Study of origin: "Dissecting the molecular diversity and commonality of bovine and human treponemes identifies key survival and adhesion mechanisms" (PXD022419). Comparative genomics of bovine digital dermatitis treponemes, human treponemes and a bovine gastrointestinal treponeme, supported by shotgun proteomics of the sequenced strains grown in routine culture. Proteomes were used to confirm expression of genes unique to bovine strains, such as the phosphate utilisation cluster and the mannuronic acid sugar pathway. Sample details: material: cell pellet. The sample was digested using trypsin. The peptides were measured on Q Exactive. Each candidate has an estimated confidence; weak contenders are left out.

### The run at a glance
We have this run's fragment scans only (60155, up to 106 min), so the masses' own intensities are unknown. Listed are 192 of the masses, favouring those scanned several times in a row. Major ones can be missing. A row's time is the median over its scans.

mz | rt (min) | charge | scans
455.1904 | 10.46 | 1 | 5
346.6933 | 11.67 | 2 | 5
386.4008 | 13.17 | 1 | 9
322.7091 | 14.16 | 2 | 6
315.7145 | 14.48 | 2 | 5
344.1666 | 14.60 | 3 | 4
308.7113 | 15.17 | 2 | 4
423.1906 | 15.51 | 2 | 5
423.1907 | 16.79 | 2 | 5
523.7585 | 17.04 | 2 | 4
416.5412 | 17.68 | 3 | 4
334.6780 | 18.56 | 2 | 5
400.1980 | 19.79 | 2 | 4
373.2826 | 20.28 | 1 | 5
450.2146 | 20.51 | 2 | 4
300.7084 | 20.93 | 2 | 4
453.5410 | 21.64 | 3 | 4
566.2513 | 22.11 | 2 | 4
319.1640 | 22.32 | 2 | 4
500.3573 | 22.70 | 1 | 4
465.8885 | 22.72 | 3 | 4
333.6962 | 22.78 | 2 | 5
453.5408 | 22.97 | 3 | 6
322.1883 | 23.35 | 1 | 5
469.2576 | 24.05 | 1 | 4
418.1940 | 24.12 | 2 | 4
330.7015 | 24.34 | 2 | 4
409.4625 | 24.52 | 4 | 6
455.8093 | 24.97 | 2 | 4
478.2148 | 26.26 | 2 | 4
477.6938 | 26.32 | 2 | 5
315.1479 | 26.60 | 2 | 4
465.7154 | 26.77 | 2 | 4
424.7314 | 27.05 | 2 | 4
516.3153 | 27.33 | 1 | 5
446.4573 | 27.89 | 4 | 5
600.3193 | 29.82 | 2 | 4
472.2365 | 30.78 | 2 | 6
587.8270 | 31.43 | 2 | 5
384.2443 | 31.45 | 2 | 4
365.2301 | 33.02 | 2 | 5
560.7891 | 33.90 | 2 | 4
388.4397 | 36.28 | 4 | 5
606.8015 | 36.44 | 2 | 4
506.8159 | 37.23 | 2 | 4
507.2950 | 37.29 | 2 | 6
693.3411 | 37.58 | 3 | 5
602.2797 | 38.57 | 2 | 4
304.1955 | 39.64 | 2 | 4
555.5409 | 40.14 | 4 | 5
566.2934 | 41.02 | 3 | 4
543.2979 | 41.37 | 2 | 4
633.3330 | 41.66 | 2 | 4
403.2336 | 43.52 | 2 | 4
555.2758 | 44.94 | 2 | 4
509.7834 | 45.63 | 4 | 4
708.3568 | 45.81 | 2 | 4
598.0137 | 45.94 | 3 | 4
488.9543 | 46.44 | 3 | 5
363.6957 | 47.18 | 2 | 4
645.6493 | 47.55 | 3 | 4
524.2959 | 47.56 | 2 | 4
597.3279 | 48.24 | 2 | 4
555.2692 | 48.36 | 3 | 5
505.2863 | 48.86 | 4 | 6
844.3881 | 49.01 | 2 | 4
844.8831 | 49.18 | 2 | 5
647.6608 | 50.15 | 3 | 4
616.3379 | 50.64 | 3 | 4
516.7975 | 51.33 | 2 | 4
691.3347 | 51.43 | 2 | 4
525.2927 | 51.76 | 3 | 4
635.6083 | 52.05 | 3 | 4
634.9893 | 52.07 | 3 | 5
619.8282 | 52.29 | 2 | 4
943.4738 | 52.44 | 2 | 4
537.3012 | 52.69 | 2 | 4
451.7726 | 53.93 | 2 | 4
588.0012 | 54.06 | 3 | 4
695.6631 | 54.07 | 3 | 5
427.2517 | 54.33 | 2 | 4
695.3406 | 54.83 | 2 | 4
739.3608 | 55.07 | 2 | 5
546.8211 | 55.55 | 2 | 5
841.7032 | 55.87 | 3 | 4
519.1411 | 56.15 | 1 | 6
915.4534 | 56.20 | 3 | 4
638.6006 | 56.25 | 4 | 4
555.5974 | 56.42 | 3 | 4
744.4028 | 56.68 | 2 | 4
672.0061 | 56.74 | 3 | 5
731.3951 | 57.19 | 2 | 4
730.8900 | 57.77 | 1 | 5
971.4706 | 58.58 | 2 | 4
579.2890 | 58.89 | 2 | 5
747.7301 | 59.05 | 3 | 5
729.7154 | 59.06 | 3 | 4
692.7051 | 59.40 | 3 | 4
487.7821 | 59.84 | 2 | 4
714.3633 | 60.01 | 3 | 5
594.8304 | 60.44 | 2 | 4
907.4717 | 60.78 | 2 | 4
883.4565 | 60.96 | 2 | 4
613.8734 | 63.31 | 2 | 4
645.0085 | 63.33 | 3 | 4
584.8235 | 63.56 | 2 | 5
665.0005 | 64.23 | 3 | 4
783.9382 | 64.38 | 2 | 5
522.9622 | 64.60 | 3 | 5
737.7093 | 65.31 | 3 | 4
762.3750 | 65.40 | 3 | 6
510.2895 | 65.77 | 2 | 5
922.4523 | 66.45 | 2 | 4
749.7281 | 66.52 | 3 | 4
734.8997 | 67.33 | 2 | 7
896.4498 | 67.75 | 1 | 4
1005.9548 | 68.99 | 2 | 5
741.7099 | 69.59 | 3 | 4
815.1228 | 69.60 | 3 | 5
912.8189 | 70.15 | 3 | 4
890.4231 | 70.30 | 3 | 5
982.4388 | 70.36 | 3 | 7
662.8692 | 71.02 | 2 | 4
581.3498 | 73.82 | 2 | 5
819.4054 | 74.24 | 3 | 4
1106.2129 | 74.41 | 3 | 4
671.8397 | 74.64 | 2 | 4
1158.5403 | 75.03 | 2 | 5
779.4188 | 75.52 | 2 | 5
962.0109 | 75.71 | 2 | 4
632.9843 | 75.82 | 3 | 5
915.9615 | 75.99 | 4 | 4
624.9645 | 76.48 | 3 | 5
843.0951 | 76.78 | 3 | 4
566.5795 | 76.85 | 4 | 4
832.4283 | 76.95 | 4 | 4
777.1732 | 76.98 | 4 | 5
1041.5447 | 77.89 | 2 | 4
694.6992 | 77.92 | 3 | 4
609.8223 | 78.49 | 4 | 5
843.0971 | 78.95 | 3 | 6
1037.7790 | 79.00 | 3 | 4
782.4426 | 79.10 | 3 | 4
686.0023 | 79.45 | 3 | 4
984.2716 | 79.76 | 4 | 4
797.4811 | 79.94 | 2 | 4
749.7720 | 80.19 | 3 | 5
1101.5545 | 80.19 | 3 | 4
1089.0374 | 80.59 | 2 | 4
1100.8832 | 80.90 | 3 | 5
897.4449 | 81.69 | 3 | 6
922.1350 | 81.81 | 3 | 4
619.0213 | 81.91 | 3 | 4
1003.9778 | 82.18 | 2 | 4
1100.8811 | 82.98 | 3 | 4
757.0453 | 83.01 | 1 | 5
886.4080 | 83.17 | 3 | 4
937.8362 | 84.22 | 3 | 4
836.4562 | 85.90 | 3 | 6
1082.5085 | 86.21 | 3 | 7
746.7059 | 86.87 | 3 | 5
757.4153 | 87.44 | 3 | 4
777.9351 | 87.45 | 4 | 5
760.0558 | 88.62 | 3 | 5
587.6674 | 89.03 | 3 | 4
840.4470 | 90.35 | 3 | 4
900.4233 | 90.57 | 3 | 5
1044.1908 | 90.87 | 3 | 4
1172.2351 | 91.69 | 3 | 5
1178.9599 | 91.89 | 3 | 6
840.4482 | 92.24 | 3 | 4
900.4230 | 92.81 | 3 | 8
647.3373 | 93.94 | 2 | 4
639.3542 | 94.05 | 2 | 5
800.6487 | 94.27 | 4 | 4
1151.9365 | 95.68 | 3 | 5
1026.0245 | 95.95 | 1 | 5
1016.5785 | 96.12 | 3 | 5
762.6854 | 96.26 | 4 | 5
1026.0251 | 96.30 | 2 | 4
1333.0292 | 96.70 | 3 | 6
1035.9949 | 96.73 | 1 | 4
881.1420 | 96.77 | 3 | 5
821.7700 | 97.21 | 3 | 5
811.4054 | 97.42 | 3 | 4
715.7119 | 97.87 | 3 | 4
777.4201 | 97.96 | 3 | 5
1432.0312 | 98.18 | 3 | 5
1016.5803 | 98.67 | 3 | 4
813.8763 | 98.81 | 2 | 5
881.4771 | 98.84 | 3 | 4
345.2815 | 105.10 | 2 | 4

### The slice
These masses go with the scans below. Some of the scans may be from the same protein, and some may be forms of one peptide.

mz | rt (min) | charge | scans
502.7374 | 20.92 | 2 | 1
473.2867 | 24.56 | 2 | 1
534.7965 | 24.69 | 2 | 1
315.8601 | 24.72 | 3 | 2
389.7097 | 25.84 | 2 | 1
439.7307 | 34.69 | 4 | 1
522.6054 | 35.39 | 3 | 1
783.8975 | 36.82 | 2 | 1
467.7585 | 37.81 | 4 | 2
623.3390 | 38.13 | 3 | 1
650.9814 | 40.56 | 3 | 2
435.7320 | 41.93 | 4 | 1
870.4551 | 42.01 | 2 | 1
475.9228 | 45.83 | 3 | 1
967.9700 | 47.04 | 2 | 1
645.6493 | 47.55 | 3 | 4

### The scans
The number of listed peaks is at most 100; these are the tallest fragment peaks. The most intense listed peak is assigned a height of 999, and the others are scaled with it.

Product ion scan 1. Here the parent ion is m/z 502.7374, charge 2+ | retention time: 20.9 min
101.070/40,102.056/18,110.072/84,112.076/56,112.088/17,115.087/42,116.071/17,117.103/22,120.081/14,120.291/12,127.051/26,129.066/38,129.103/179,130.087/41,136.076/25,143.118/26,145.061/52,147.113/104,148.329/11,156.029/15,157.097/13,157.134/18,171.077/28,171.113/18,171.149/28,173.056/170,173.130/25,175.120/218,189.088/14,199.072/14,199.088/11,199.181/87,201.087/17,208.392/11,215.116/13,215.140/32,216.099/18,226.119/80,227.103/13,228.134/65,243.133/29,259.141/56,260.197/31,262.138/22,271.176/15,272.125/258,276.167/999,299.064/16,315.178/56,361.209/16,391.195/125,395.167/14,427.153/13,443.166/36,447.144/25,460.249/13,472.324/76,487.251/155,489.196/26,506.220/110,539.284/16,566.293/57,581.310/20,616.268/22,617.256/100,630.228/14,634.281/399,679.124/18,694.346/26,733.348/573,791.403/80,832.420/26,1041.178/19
Call: DGVVQDDTR
P(correct): 0.99
Protein: Phosphoglycerate kinase (pgk, A0A0B7GTT2, Treponema phagedenis)
Fragment assignments:
175.120  y1
276.167  y2
391.195  y3
506.220  y4
634.281  y5
733.348  y6
832.420  y7
173.056  b2
272.125  b3
259.141  y2-NH3
489.196  y4-NH3
616.268  y5-H2O
617.256  y5-NH3
145.061  a2
129.103  int GV-CO
157.097  int GV
228.134  int VQ
101.070  immonium Q
112.088  immonium R-NH3

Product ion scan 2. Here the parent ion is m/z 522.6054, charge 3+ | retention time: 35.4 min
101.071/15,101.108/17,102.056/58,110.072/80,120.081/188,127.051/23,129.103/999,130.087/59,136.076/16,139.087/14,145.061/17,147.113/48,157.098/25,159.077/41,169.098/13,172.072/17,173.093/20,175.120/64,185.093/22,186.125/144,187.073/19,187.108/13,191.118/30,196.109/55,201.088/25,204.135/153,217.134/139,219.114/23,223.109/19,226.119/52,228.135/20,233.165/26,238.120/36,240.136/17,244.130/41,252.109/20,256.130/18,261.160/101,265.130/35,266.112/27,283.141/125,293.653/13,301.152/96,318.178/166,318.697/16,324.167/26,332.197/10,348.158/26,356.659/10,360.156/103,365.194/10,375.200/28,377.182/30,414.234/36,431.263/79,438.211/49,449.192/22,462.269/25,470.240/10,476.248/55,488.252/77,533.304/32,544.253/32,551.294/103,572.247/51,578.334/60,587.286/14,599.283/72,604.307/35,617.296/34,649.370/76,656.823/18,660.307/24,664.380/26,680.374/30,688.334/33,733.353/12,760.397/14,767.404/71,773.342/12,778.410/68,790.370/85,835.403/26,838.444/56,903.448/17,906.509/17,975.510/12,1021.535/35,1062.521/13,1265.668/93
Call: DGKPFDKEAFINGK
P(correct): 0.98
Protein: Phosphoglycerate kinase (pgk, A0A0B7GTT2, Treponema phagedenis)
Fragment assignments:
147.113  y1
204.135  y2
318.178  y3
431.263  y4
578.334  y5
649.370  y6
778.410  y7
906.509  y8
1021.535  y9
1265.668  y11
301.152  b3
660.307  b6
129.103  y1-H2O
130.087  y1-NH3
186.125  y2-H2O
187.108  y2-NH3
414.234  y4-NH3
760.397  y7-H2O
283.141  b3-H2O
145.061  a2
332.197  int AFI
348.158  int EAF
360.156  int PFD
488.252  int KPFD
617.296  int PFDKE
688.334  int PFDKEA
101.108  immonium K
102.056  immonium E
120.081  immonium F
Likely interfering peptide: SVHNLIIGEQTAER (3+, m/z 522.95): y1 175.120, b3 324.167, y3 375.200, b4 438.211, y4 476.248, b5 551.294, y5 604.307, b6 664.380, y6 733.353, y7 790.370

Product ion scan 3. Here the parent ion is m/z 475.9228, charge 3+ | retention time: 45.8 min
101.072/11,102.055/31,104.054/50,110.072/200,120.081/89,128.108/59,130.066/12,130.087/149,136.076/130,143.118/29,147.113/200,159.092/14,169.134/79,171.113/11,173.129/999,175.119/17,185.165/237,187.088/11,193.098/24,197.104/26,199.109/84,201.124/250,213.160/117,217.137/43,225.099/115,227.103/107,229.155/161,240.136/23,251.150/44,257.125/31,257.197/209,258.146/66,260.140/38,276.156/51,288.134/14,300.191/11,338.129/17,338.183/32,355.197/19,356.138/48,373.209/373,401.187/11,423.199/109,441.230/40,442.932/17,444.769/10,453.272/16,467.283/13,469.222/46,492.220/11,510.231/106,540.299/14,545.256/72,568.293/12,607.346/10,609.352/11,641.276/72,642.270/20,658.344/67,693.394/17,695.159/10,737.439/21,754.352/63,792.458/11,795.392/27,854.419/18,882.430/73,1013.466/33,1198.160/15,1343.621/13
Call: SLVLMSHLGDPEK
P(correct): 0.90
Protein: Phosphoglycerate kinase (pgk, A0A0B7GTT2, Treponema phagedenis)
Fragment assignments:
147.113  y1
276.156  y2
373.209  y3
545.256  y5
658.344  y6
795.392  y7
882.430  y8
1013.466  y9
201.124  b2
300.191  b3
130.087  y1-NH3
258.146  y2-H2O
130.066  y2-NH3++
355.197  y3-H2O
173.129  a2
143.118  int LG-CO
171.113  int LG
185.165  int LV-CO
197.104  int SH-CO
199.109  int PE-CO
213.160  int LV
225.099  int SH
227.103  int PE
251.150  int HL
338.129  int MSH-H2O
338.183  int SHL
356.138  int MSH
423.199  int HLGD
469.222  int LMSH
102.055  immonium E
104.054  immonium M
110.072  immonium H

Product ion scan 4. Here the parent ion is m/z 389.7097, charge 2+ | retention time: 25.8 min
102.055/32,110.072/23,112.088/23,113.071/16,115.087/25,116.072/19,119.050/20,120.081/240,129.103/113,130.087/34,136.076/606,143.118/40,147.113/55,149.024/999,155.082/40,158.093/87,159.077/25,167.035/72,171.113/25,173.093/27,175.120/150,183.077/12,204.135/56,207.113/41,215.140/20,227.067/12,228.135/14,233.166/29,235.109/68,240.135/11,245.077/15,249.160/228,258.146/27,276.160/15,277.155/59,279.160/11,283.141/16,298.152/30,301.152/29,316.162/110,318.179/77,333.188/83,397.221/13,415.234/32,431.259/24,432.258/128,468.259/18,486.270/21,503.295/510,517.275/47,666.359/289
Against scan 2, this peptide measures about 787.39 Da lighter. The peaks in common include that scan's y1, y2, y3 and y4.
Call: EAFINGK
P(correct): 0.70
Protein: Phosphoglycerate kinase (pgk, A0A0B7GTT2, Treponema phagedenis), if the peptide is right
Fragment assignments:
147.113  y1
204.135  y2
318.179  y3
431.259  y4
129.103  y1-H2O
130.087  y1-NH3
301.152  y3-NH3
183.077  b2-H2O
102.055  a1
173.093  a2
120.081  immonium F
Likely interfering peptide: LYAVASR (2+, m/z 390.23): y1 175.120, b2 277.155, y3 333.188, y4 432.258, y5 503.295, y6 666.359

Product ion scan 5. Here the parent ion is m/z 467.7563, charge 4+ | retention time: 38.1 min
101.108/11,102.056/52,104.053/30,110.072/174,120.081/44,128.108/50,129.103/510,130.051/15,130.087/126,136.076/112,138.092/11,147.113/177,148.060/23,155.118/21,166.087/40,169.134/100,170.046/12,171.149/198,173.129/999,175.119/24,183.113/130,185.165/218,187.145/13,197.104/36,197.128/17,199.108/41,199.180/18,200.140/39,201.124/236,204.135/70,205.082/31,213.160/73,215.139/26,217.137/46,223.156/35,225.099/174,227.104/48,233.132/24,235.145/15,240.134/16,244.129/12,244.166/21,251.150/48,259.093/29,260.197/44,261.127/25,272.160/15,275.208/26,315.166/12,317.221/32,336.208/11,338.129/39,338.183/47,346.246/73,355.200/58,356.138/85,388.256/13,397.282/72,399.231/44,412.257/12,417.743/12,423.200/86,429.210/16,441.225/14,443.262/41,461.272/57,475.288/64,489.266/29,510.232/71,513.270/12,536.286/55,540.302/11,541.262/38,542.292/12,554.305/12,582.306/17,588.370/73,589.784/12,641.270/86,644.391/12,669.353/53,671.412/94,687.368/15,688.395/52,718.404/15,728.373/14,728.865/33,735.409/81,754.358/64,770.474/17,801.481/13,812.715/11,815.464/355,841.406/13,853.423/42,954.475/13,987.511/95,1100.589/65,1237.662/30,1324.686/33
Against scan 3, the neutral mass is about 442.25 Da heavier. Shared peaks include scan 3's b2 and y1. Moved by the same mass: that scan's y2 to 718.404 (y6 here), y3 to 815.464 (y7 here), y5 to 987.511 (y9 here), y6 to 1100.589 (y10 here), y7 to 1237.662 (y11 here).
Call: SLVLMSHLGDPEKDAKK
P(correct): 0.99
Protein: Phosphoglycerate kinase (pgk, A0A0B7GTT2, Treponema phagedenis)
Fragment assignments:
147.113  y1
275.208  y2
346.246  y3
461.272  y4
197.128  y5+++
718.404  y6
815.464  y7
987.511  y9
1100.589  y10
1237.662  y11
1324.686  y12
728.373  y13++
201.124  b2
129.103  y1-H2O
130.087  y1-NH3
443.262  y4-H2O
399.231  y7-H2O++
542.292  y10-NH3++
183.113  b2-H2O
173.129  a2
185.165  int LV-CO
197.104  int SH-CO
199.108  int PE-CO
200.140  int AK
213.160  int LV
223.156  int HL-CO
225.099  int SH
227.104  int PE
244.129  int KD
251.150  int HL
315.166  int KDA
338.129  int MSH-H2O
338.183  int SHL
355.200  int PEK
356.138  int MSH
423.200  int HLGD
541.262  int PEKDA
669.353  int PEKDAK
101.108  immonium K
102.056  immonium E
104.053  immonium M
110.072  immonium H

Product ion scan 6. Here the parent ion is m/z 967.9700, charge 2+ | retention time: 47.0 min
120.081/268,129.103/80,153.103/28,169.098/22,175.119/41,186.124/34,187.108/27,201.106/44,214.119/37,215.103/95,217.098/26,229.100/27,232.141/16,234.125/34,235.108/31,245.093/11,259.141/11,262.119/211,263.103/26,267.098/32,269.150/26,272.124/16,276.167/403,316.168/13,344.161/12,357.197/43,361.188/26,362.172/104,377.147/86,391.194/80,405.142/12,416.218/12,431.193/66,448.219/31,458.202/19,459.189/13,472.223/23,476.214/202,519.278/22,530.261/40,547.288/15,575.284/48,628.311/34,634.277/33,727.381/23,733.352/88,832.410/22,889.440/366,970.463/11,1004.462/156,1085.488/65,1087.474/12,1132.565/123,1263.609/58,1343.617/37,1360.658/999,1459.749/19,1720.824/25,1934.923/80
Against scan 1, the neutral mass is about 930.47 Da heavier. The peaks in common include that scan's y1, y2, y3, y5, y6 and y7.
Call: VDFNVPMKDGVVQDDTR
P(correct): 0.99
Protein: Phosphoglycerate kinase (pgk, A0A0B7GTT2, Treponema phagedenis)
Fragment assignments:
175.119  y1
276.167  y2
391.194  y3
634.277  y5
733.352  y6
832.410  y7
889.440  y8
1004.462  y9
1132.565  y10
1263.609  y11
1360.658  y12
1720.824  y15
215.103  b2
362.172  b3
476.214  b4
575.284  b5
259.141  y2-NH3
1343.617  y12-NH3
344.161  b3-H2O
458.202  b4-H2O
459.189  b4-NH3
187.108  a2
448.219  a4
547.288  a5
1934.923  p
186.124  int NV-CO
201.106  int PM-CO
214.119  int NV
229.100  int PM
234.125  int FN-CO
235.108  int DF-CO
262.119  int FN
263.103  int DF
272.124  int DGV
357.197  int PMK
361.188  int FNV
377.147  int DFN
472.223  int PMKD
628.311  int PMKDGV
120.081  immonium F

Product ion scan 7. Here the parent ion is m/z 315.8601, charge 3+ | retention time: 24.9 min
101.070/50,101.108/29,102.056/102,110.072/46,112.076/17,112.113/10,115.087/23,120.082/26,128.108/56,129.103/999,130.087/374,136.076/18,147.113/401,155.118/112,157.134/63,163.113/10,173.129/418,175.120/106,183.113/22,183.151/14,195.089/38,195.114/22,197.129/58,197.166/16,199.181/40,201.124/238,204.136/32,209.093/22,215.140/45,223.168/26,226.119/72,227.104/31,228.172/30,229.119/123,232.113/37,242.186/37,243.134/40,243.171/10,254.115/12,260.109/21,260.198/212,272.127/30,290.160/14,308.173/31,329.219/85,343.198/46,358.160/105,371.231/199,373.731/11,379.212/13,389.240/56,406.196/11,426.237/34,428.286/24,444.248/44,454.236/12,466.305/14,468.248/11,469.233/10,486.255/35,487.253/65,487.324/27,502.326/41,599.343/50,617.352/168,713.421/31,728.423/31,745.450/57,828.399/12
Call: TVKDIELK
P(correct): 0.99
Protein: Phosphoglycerate kinase (pgk, A0A0B7GTT2, Treponema phagedenis)
Fragment assignments:
147.113  y1
260.198  y2
389.240  y3
502.326  y4
617.352  y5
745.450  y6
201.124  b2
329.219  b3
444.248  b4
129.103  y1-H2O
130.087  y1-NH3
242.186  y2-H2O
243.171  y2-NH3
371.231  y3-H2O
599.343  y5-H2O
728.423  y6-NH3
183.113  b2-H2O
426.237  b4-H2O
173.129  a2
215.140  int IE-CO
228.172  int VK
229.119  int DI
243.134  int IE
343.198  int VKD
358.160  int DIE
486.255  int KDIE
101.108  immonium K
102.056  immonium E

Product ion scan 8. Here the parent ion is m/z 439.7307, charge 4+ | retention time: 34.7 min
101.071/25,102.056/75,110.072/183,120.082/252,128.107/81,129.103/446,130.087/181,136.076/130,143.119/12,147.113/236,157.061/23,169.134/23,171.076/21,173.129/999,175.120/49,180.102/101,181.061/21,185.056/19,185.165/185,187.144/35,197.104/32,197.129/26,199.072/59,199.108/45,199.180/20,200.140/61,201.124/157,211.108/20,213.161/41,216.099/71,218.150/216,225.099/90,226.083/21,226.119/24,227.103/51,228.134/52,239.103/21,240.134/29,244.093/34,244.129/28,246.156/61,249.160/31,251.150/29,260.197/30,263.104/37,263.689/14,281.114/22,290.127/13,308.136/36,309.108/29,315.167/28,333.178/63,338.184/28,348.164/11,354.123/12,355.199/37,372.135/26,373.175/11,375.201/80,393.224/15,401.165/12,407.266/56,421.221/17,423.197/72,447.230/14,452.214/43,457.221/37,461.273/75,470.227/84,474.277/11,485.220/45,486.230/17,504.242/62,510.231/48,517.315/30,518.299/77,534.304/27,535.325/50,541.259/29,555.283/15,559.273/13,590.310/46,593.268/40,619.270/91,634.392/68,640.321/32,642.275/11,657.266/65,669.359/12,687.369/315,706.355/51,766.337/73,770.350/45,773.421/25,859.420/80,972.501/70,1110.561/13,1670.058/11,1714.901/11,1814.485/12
Call: SLVLM(ox)SHLGDPEKDAK
P(correct): 0.99
Protein: Phosphoglycerate kinase (pgk, A0A0B7GTT2, Treponema phagedenis)
Fragment assignments:
147.113  y1
218.150  y2
333.178  y3
461.273  y4
590.310  y5
687.369  y6
859.420  y8
972.501  y9
555.283  y10++
201.124  b2
129.103  y1-H2O
130.087  y1-NH3
200.140  y2-H2O
315.167  y3-H2O
669.359  y6-H2O
173.129  a2
338.184  int SHL
354.123  int M(ox)SH-H2O
355.199  int PEK
372.135  int M(ox)SH
373.175  int EKD
423.197  int HLGD
447.230  int VLM(ox)S
470.227  int DPEK
485.220  int LM(ox)SH
541.259  int PEKDA
102.056  immonium E
110.072  immonium H

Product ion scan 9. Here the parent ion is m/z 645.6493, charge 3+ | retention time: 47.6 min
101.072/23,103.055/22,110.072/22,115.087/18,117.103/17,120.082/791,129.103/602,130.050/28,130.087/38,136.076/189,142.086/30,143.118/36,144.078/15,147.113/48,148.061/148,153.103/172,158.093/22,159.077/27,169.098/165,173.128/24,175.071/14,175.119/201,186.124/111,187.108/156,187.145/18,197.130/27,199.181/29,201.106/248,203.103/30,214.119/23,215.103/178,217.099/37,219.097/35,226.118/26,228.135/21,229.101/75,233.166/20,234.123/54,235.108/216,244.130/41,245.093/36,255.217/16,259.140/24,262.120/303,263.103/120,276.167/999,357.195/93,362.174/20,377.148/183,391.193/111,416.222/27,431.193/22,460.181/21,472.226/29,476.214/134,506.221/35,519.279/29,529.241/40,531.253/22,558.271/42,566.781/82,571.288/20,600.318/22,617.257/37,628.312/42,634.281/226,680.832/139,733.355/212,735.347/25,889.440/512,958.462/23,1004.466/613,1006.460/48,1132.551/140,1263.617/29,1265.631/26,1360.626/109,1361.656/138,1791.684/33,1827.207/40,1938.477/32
The same neutral mass as scan 6, in a different charge state. Recurring here: that scan's y1, y2, y3, y5, y6, y8, y9 and y10.
Call: VDFNVPMKDGVVQDDTR
P(correct): 0.99
Protein: Phosphoglycerate kinase (pgk, A0A0B7GTT2, Treponema phagedenis)
Fragment assignments:
175.119  y1
276.167  y2
391.193  y3
506.221  y4
634.281  y5
733.355  y6
889.440  y8
1004.466  y9
1132.551  y10
566.781  y10++
680.832  y12++
215.103  b2
362.174  b3
476.214  b4
158.093  y1-NH3
259.140  y2-NH3
617.257  y5-NH3
558.271  y10-NH3++
187.108  a2
186.124  int NV-CO
197.130  int VP
201.106  int PM-CO
214.119  int NV
228.135  int VQ
229.101  int PM
234.123  int FN-CO
235.108  int DF-CO
244.130  int KD
262.120  int FN
263.103  int DF
357.195  int PMK
377.148  int DFN
472.226  int PMKD
529.241  int PMKDG
628.312  int PMKDGV
101.072  immonium Q
120.082  immonium F

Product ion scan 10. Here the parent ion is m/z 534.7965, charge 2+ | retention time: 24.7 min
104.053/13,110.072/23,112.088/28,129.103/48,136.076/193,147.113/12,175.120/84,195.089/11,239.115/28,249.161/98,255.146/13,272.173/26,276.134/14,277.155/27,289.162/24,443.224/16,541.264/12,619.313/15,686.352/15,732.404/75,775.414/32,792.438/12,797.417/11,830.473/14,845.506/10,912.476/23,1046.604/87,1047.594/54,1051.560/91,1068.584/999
Call: YILEQKPR + a sodium ion in place of a proton (+21.982 Da) (site open)
P(correct): 0.70
Protein: Phosphoglycerate kinase (pgk, A0A0B7GTT2, Treponema phagedenis), if the peptide is right
Fragment assignments:
175.120  y1
272.173  y2
792.438  y6
277.155  b2
541.264  b4
797.417  b6
255.146  y2-NH3
775.414  y6-NH3
249.161  a2
1068.584  p
112.088  immonium R-NH3
136.076  immonium Y

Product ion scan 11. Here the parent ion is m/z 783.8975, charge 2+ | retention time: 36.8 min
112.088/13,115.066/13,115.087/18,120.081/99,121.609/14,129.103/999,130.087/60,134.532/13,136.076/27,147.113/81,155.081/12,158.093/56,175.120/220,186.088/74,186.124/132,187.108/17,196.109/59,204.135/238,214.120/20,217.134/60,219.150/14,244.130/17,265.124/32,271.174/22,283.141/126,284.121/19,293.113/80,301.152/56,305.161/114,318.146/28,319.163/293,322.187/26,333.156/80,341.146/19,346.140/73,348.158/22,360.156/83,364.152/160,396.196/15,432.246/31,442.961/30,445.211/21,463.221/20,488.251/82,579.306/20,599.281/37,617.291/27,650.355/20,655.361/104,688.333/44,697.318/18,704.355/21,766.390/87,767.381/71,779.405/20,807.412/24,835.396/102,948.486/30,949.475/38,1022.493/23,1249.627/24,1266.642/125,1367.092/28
Relative to scan 2, the neutral mass is about 0.99 Da heavier. Shared peaks include scan 2's b3, y1 and y2. Moved by the same mass: that scan's y3 to 319.163, y4 to 432.246, y5 to 579.306, y6 to 650.355, y7 to 779.405.
Call: DGKPFDKEAFIN(deam)GK
P(correct): 0.99
Protein: Phosphoglycerate kinase (pgk, A0A0B7GTT2, Treponema phagedenis)
Fragment assignments:
147.113  y1
204.135  y2
319.163  y3
432.246  y4
579.306  y5
650.355  y6
779.405  y7
1266.642  y11
301.152  b3
129.103  y1-H2O
130.087  y1-NH3
186.124  y2-H2O
187.108  y2-NH3
1249.627  y11-NH3
283.141  b3-H2O
284.121  b3-NH3
348.158  int EAF
360.156  int PFD
488.251  int KPFD
688.333  int PFDKEA
120.081  immonium F

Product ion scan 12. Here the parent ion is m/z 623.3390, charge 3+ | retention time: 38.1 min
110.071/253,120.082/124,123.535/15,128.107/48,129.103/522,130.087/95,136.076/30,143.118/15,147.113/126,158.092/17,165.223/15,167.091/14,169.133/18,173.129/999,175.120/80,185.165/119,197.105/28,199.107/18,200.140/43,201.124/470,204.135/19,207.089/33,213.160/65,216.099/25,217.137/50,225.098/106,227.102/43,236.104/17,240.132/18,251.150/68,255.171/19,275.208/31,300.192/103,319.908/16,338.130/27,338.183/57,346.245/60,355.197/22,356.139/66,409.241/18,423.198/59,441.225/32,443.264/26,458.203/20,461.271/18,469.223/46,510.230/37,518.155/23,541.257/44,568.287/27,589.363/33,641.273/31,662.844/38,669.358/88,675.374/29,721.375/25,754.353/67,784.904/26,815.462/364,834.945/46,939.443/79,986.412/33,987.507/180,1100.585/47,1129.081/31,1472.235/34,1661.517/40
The same neutral mass as scan 5, at another charge and at about the same time. The peaks in common include that scan's b2, y1, y2, y3, y4, y7, y9 and y10.
Call: SLVLMSHLGDPEKDAKK
P(correct): 0.99
Protein: Phosphoglycerate kinase (pgk, A0A0B7GTT2, Treponema phagedenis)
Fragment assignments:
147.113  y1
275.208  y2
346.245  y3
461.271  y4
589.363  y5
815.462  y7
987.507  y9
1100.585  y10
662.844  y12++
784.904  y14++
201.124  b2
300.192  b3
129.103  y1-H2O
130.087  y1-NH3
443.264  y4-H2O
173.129  a2
185.165  int LV-CO
197.105  int SH-CO
199.107  int PE-CO
200.140  int AK
207.089  int SH-H2O
213.160  int LV
225.098  int SH
227.102  int PE
251.150  int HL
338.130  int MSH-H2O
338.183  int SHL
355.197  int PEK
356.139  int MSH
423.198  int HLGD
469.223  int LMSH
541.257  int PEKDA
669.358  int PEKDAK
110.071  immonium H

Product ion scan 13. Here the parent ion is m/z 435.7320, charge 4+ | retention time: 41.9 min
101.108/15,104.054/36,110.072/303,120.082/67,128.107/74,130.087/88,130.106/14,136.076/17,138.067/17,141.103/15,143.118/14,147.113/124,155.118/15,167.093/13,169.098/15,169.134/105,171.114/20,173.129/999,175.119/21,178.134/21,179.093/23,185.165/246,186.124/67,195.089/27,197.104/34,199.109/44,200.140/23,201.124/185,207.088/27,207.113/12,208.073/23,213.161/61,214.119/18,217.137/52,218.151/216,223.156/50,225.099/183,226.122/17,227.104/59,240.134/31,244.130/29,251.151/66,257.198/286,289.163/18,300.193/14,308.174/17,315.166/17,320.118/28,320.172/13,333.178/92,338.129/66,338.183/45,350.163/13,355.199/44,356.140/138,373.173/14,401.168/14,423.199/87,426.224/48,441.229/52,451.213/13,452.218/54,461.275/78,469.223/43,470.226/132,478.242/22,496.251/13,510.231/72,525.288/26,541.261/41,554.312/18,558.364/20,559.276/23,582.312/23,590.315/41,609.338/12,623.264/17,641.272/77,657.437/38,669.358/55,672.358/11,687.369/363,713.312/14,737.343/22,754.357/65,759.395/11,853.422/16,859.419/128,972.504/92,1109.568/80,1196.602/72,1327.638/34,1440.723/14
Compared with scan 8, the neutral mass is about 15.99 Da lighter. Recurring here: scan 8's y1, y2, y3, y4, y5, y6, y8 and y9.
Call: SLVLMSHLGDPEKDAK
P(correct): 0.99
Protein: Phosphoglycerate kinase (pgk, A0A0B7GTT2, Treponema phagedenis)
Fragment assignments:
147.113  y1
218.151  y2
333.178  y3
167.093  y3++
461.275  y4
590.315  y5
687.369  y6
859.419  y8
972.504  y9
1109.568  y10
1196.602  y11
1327.638  y12
1440.723  y13
201.124  b2
300.193  b3
130.087  y1-NH3
200.140  y2-H2O
315.166  y3-H2O
669.358  y6-H2O
478.242  y9-NH3++
173.129  a2
143.118  int LG-CO
171.114  int LG
185.165  int LV-CO
197.104  int SH-CO
199.109  int PE-CO
207.088  int SH-H2O
213.161  int LV
223.156  int HL-CO
225.099  int SH
227.104  int PE
244.130  int KD
251.151  int HL
308.174  int HLG
320.172  int SHL-H2O
338.129  int MSH-H2O
338.183  int SHL
355.199  int PEK
356.140  int MSH
373.173  int EKD
423.199  int HLGD
469.223  int LMSH
470.226  int DPEK
541.261  int PEKDA
101.108  immonium K
104.054  immonium M
110.072  immonium H

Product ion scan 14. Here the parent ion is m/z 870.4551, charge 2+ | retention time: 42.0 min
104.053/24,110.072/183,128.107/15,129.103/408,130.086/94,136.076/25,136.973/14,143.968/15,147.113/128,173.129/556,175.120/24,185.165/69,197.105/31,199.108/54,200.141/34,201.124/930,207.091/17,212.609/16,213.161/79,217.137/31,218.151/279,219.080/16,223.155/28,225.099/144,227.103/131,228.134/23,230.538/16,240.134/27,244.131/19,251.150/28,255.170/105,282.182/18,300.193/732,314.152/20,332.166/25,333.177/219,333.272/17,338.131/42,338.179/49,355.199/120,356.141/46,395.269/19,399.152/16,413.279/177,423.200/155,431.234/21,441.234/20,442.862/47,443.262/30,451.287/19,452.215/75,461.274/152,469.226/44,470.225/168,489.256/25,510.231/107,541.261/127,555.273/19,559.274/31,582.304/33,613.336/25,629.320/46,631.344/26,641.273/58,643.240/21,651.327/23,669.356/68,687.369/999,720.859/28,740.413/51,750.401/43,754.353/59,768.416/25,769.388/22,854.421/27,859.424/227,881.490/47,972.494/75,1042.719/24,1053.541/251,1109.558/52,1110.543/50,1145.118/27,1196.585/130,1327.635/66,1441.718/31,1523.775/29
The same neutral mass as scan 13, in a different charge state and at about the same time. Shared peaks include scan 13's y3, y4, y6, y8, y9, y10, y11 and y12.
Call: SLVLMSHLGDPEKDAK
P(correct): 0.99
Protein: Phosphoglycerate kinase (pgk, A0A0B7GTT2, Treponema phagedenis)
Fragment assignments:
147.113  y1
218.151  y2
333.177  y3
461.274  y4
687.369  y6
859.424  y8
972.494  y9
1109.558  y10
1196.585  y11
1327.635  y12
720.859  y13++
201.124  b2
300.193  b3
413.279  b4
631.344  b6
768.416  b7
881.490  b8
1053.541  b10
129.103  y1-H2O
130.086  y1-NH3
200.141  y2-H2O
443.262  y4-H2O
669.356  y6-H2O
282.182  b3-H2O
395.269  b4-H2O
613.336  b6-H2O
750.401  b7-H2O
173.129  a2
740.413  a7
185.165  int LV-CO
197.105  int SH-CO
199.108  int PE-CO
213.161  int LV
219.080  int MS
223.155  int HL-CO
225.099  int SH
227.103  int PE
244.131  int KD
251.150  int HL
314.152  int LMS-H2O
332.166  int LMS
338.131  int MSH-H2O
355.199  int PEK
356.141  int MSH
399.152  int GDPE
423.200  int HLGD
431.234  int VLMS
469.226  int LMSH
470.225  int DPEK
541.261  int PEKDA
104.053  immonium M
110.072  immonium H

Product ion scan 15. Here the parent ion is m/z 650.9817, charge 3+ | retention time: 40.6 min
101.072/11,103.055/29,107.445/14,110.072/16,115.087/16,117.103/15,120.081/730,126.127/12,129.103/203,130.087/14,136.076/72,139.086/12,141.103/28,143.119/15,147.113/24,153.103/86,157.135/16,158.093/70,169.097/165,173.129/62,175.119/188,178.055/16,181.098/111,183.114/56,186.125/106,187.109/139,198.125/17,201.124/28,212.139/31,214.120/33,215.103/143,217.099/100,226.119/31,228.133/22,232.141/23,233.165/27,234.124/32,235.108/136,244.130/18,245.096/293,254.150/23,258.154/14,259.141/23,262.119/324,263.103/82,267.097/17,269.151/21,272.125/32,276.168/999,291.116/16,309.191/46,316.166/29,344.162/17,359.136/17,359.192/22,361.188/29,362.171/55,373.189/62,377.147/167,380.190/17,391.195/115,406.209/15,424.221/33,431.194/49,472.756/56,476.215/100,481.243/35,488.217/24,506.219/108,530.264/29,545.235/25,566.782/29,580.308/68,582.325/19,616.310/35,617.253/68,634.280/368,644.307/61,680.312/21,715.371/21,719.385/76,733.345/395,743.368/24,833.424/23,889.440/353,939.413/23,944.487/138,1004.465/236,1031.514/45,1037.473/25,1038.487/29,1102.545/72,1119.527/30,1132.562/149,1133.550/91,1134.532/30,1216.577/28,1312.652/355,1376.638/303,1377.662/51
Compared with scan 9, this peptide measures about 16.00 Da heavier. The peaks in common include that scan's y3, y4, y5, y6, y8, y9, y10 and y10++.
Call: VDFNVPM(ox)KDGVVQDDTR
P(correct): 0.99
Protein: Phosphoglycerate kinase (pgk, A0A0B7GTT2, Treponema phagedenis)
Fragment assignments:
175.119  y1
276.168  y2
391.195  y3
506.219  y4
634.280  y5
733.345  y6
889.440  y8
1004.465  y9
1132.562  y10
566.782  y10++
1376.638  y12
215.103  b2
362.171  b3
476.215  b4
1119.527  b10
158.093  y1-NH3
258.154  y2-H2O
259.141  y2-NH3
373.189  y3-H2O
488.217  y4-H2O
617.253  y5-NH3
1312.652  y12-CH4SO
680.312  y12-NH3++
344.162  b3-H2O
187.109  a2
186.125  int NV-CO
214.120  int NV
217.099  int PM(ox)-CO
228.133  int VQ
234.124  int FN-CO
235.108  int DF-CO
244.130  int KD
245.096  int PM(ox)
262.119  int FN
263.103  int DF
272.125  int DGV
361.188  int FNV
377.147  int DFN
644.307  int PM(ox)KDGV
101.072  immonium Q
120.081  immonium F

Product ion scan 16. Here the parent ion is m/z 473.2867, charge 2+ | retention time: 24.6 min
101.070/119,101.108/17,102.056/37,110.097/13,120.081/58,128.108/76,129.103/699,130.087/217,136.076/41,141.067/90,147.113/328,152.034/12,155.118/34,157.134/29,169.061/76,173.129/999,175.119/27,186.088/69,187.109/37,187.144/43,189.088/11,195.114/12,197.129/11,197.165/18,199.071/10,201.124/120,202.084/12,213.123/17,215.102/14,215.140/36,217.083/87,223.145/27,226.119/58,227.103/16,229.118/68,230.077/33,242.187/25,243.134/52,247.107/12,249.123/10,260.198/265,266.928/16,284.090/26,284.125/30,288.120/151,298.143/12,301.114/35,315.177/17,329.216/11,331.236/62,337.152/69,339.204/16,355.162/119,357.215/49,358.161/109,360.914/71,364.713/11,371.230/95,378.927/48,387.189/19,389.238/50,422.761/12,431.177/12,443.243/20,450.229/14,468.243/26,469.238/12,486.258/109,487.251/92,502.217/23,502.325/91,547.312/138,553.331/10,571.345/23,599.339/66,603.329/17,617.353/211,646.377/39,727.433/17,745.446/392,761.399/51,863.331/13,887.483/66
The same neutral mass as scan 7, at another charge and at about the same time. Shared peaks include that scan's b2, b3, y1, y2, y3, y4, y5 and y6.
Call: TVKDIELK
P(correct): 0.99
Protein: Phosphoglycerate kinase (pgk, A0A0B7GTT2, Treponema phagedenis)
Fragment assignments:
147.113  y1
260.198  y2
389.238  y3
502.325  y4
617.353  y5
745.446  y6
422.761  y7++
201.124  b2
329.216  b3
129.103  y1-H2O
130.087  y1-NH3
242.187  y2-H2O
371.230  y3-H2O
599.339  y5-H2O
727.433  y6-H2O
364.713  y6-NH3++
173.129  a2
215.140  int IE-CO
229.118  int DI
243.134  int IE
357.215  int KDI
358.161  int DIE
486.258  int KDIE
101.108  immonium K
102.056  immonium E
Likely interfering peptide: ANDVSEAIK (2+, m/z 473.75): b2 186.088, b3 301.114, y3 331.236, y5 547.312, y6 646.377

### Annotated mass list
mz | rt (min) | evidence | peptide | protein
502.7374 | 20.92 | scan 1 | DGVVQDDTR | pgk
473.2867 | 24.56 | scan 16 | TVKDIELK | pgk
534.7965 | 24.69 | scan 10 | YILEQKPR with a sodium ion in place of a proton (+21.982 Da) (unlocalised) (uncertain) | pgk, if the peptide is right
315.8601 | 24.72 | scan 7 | TVKDIELK | pgk
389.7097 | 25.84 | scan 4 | EAFINGK (uncertain) | pgk, if the peptide is right
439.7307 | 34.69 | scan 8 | SLVLM(ox)SHLGDPEKDAK | pgk
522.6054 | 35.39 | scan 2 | DGKPFDKEAFINGK | pgk
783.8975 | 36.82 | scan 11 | DGKPFDKEAFIN(deam)GK | pgk
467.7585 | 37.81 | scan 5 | SLVLMSHLGDPEKDAKK | pgk
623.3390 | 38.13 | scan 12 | SLVLMSHLGDPEKDAKK | pgk
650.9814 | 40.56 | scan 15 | VDFNVPM(ox)KDGVVQDDTR | pgk
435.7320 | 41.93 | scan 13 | SLVLMSHLGDPEKDAK | pgk
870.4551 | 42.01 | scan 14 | SLVLMSHLGDPEKDAK | pgk
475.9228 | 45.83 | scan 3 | SLVLMSHLGDPEK | pgk
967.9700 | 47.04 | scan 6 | VDFNVPMKDGVVQDDTR | pgk
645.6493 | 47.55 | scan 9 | VDFNVPMKDGVVQDDTR | pgk

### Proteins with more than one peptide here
- Scans 1, 2, 3, 5, 6, 7, 8, 9, 11, 12, 13, 14, 15 and 16: 7 peptides of Phosphoglycerate kinase (pgk, A0A0B7GTT2, Treponema phagedenis). These scans cover residues 4-11, 19-35, 53-69 and 77-90 of its 419 residues. Scans 4 and 10 may belong here too.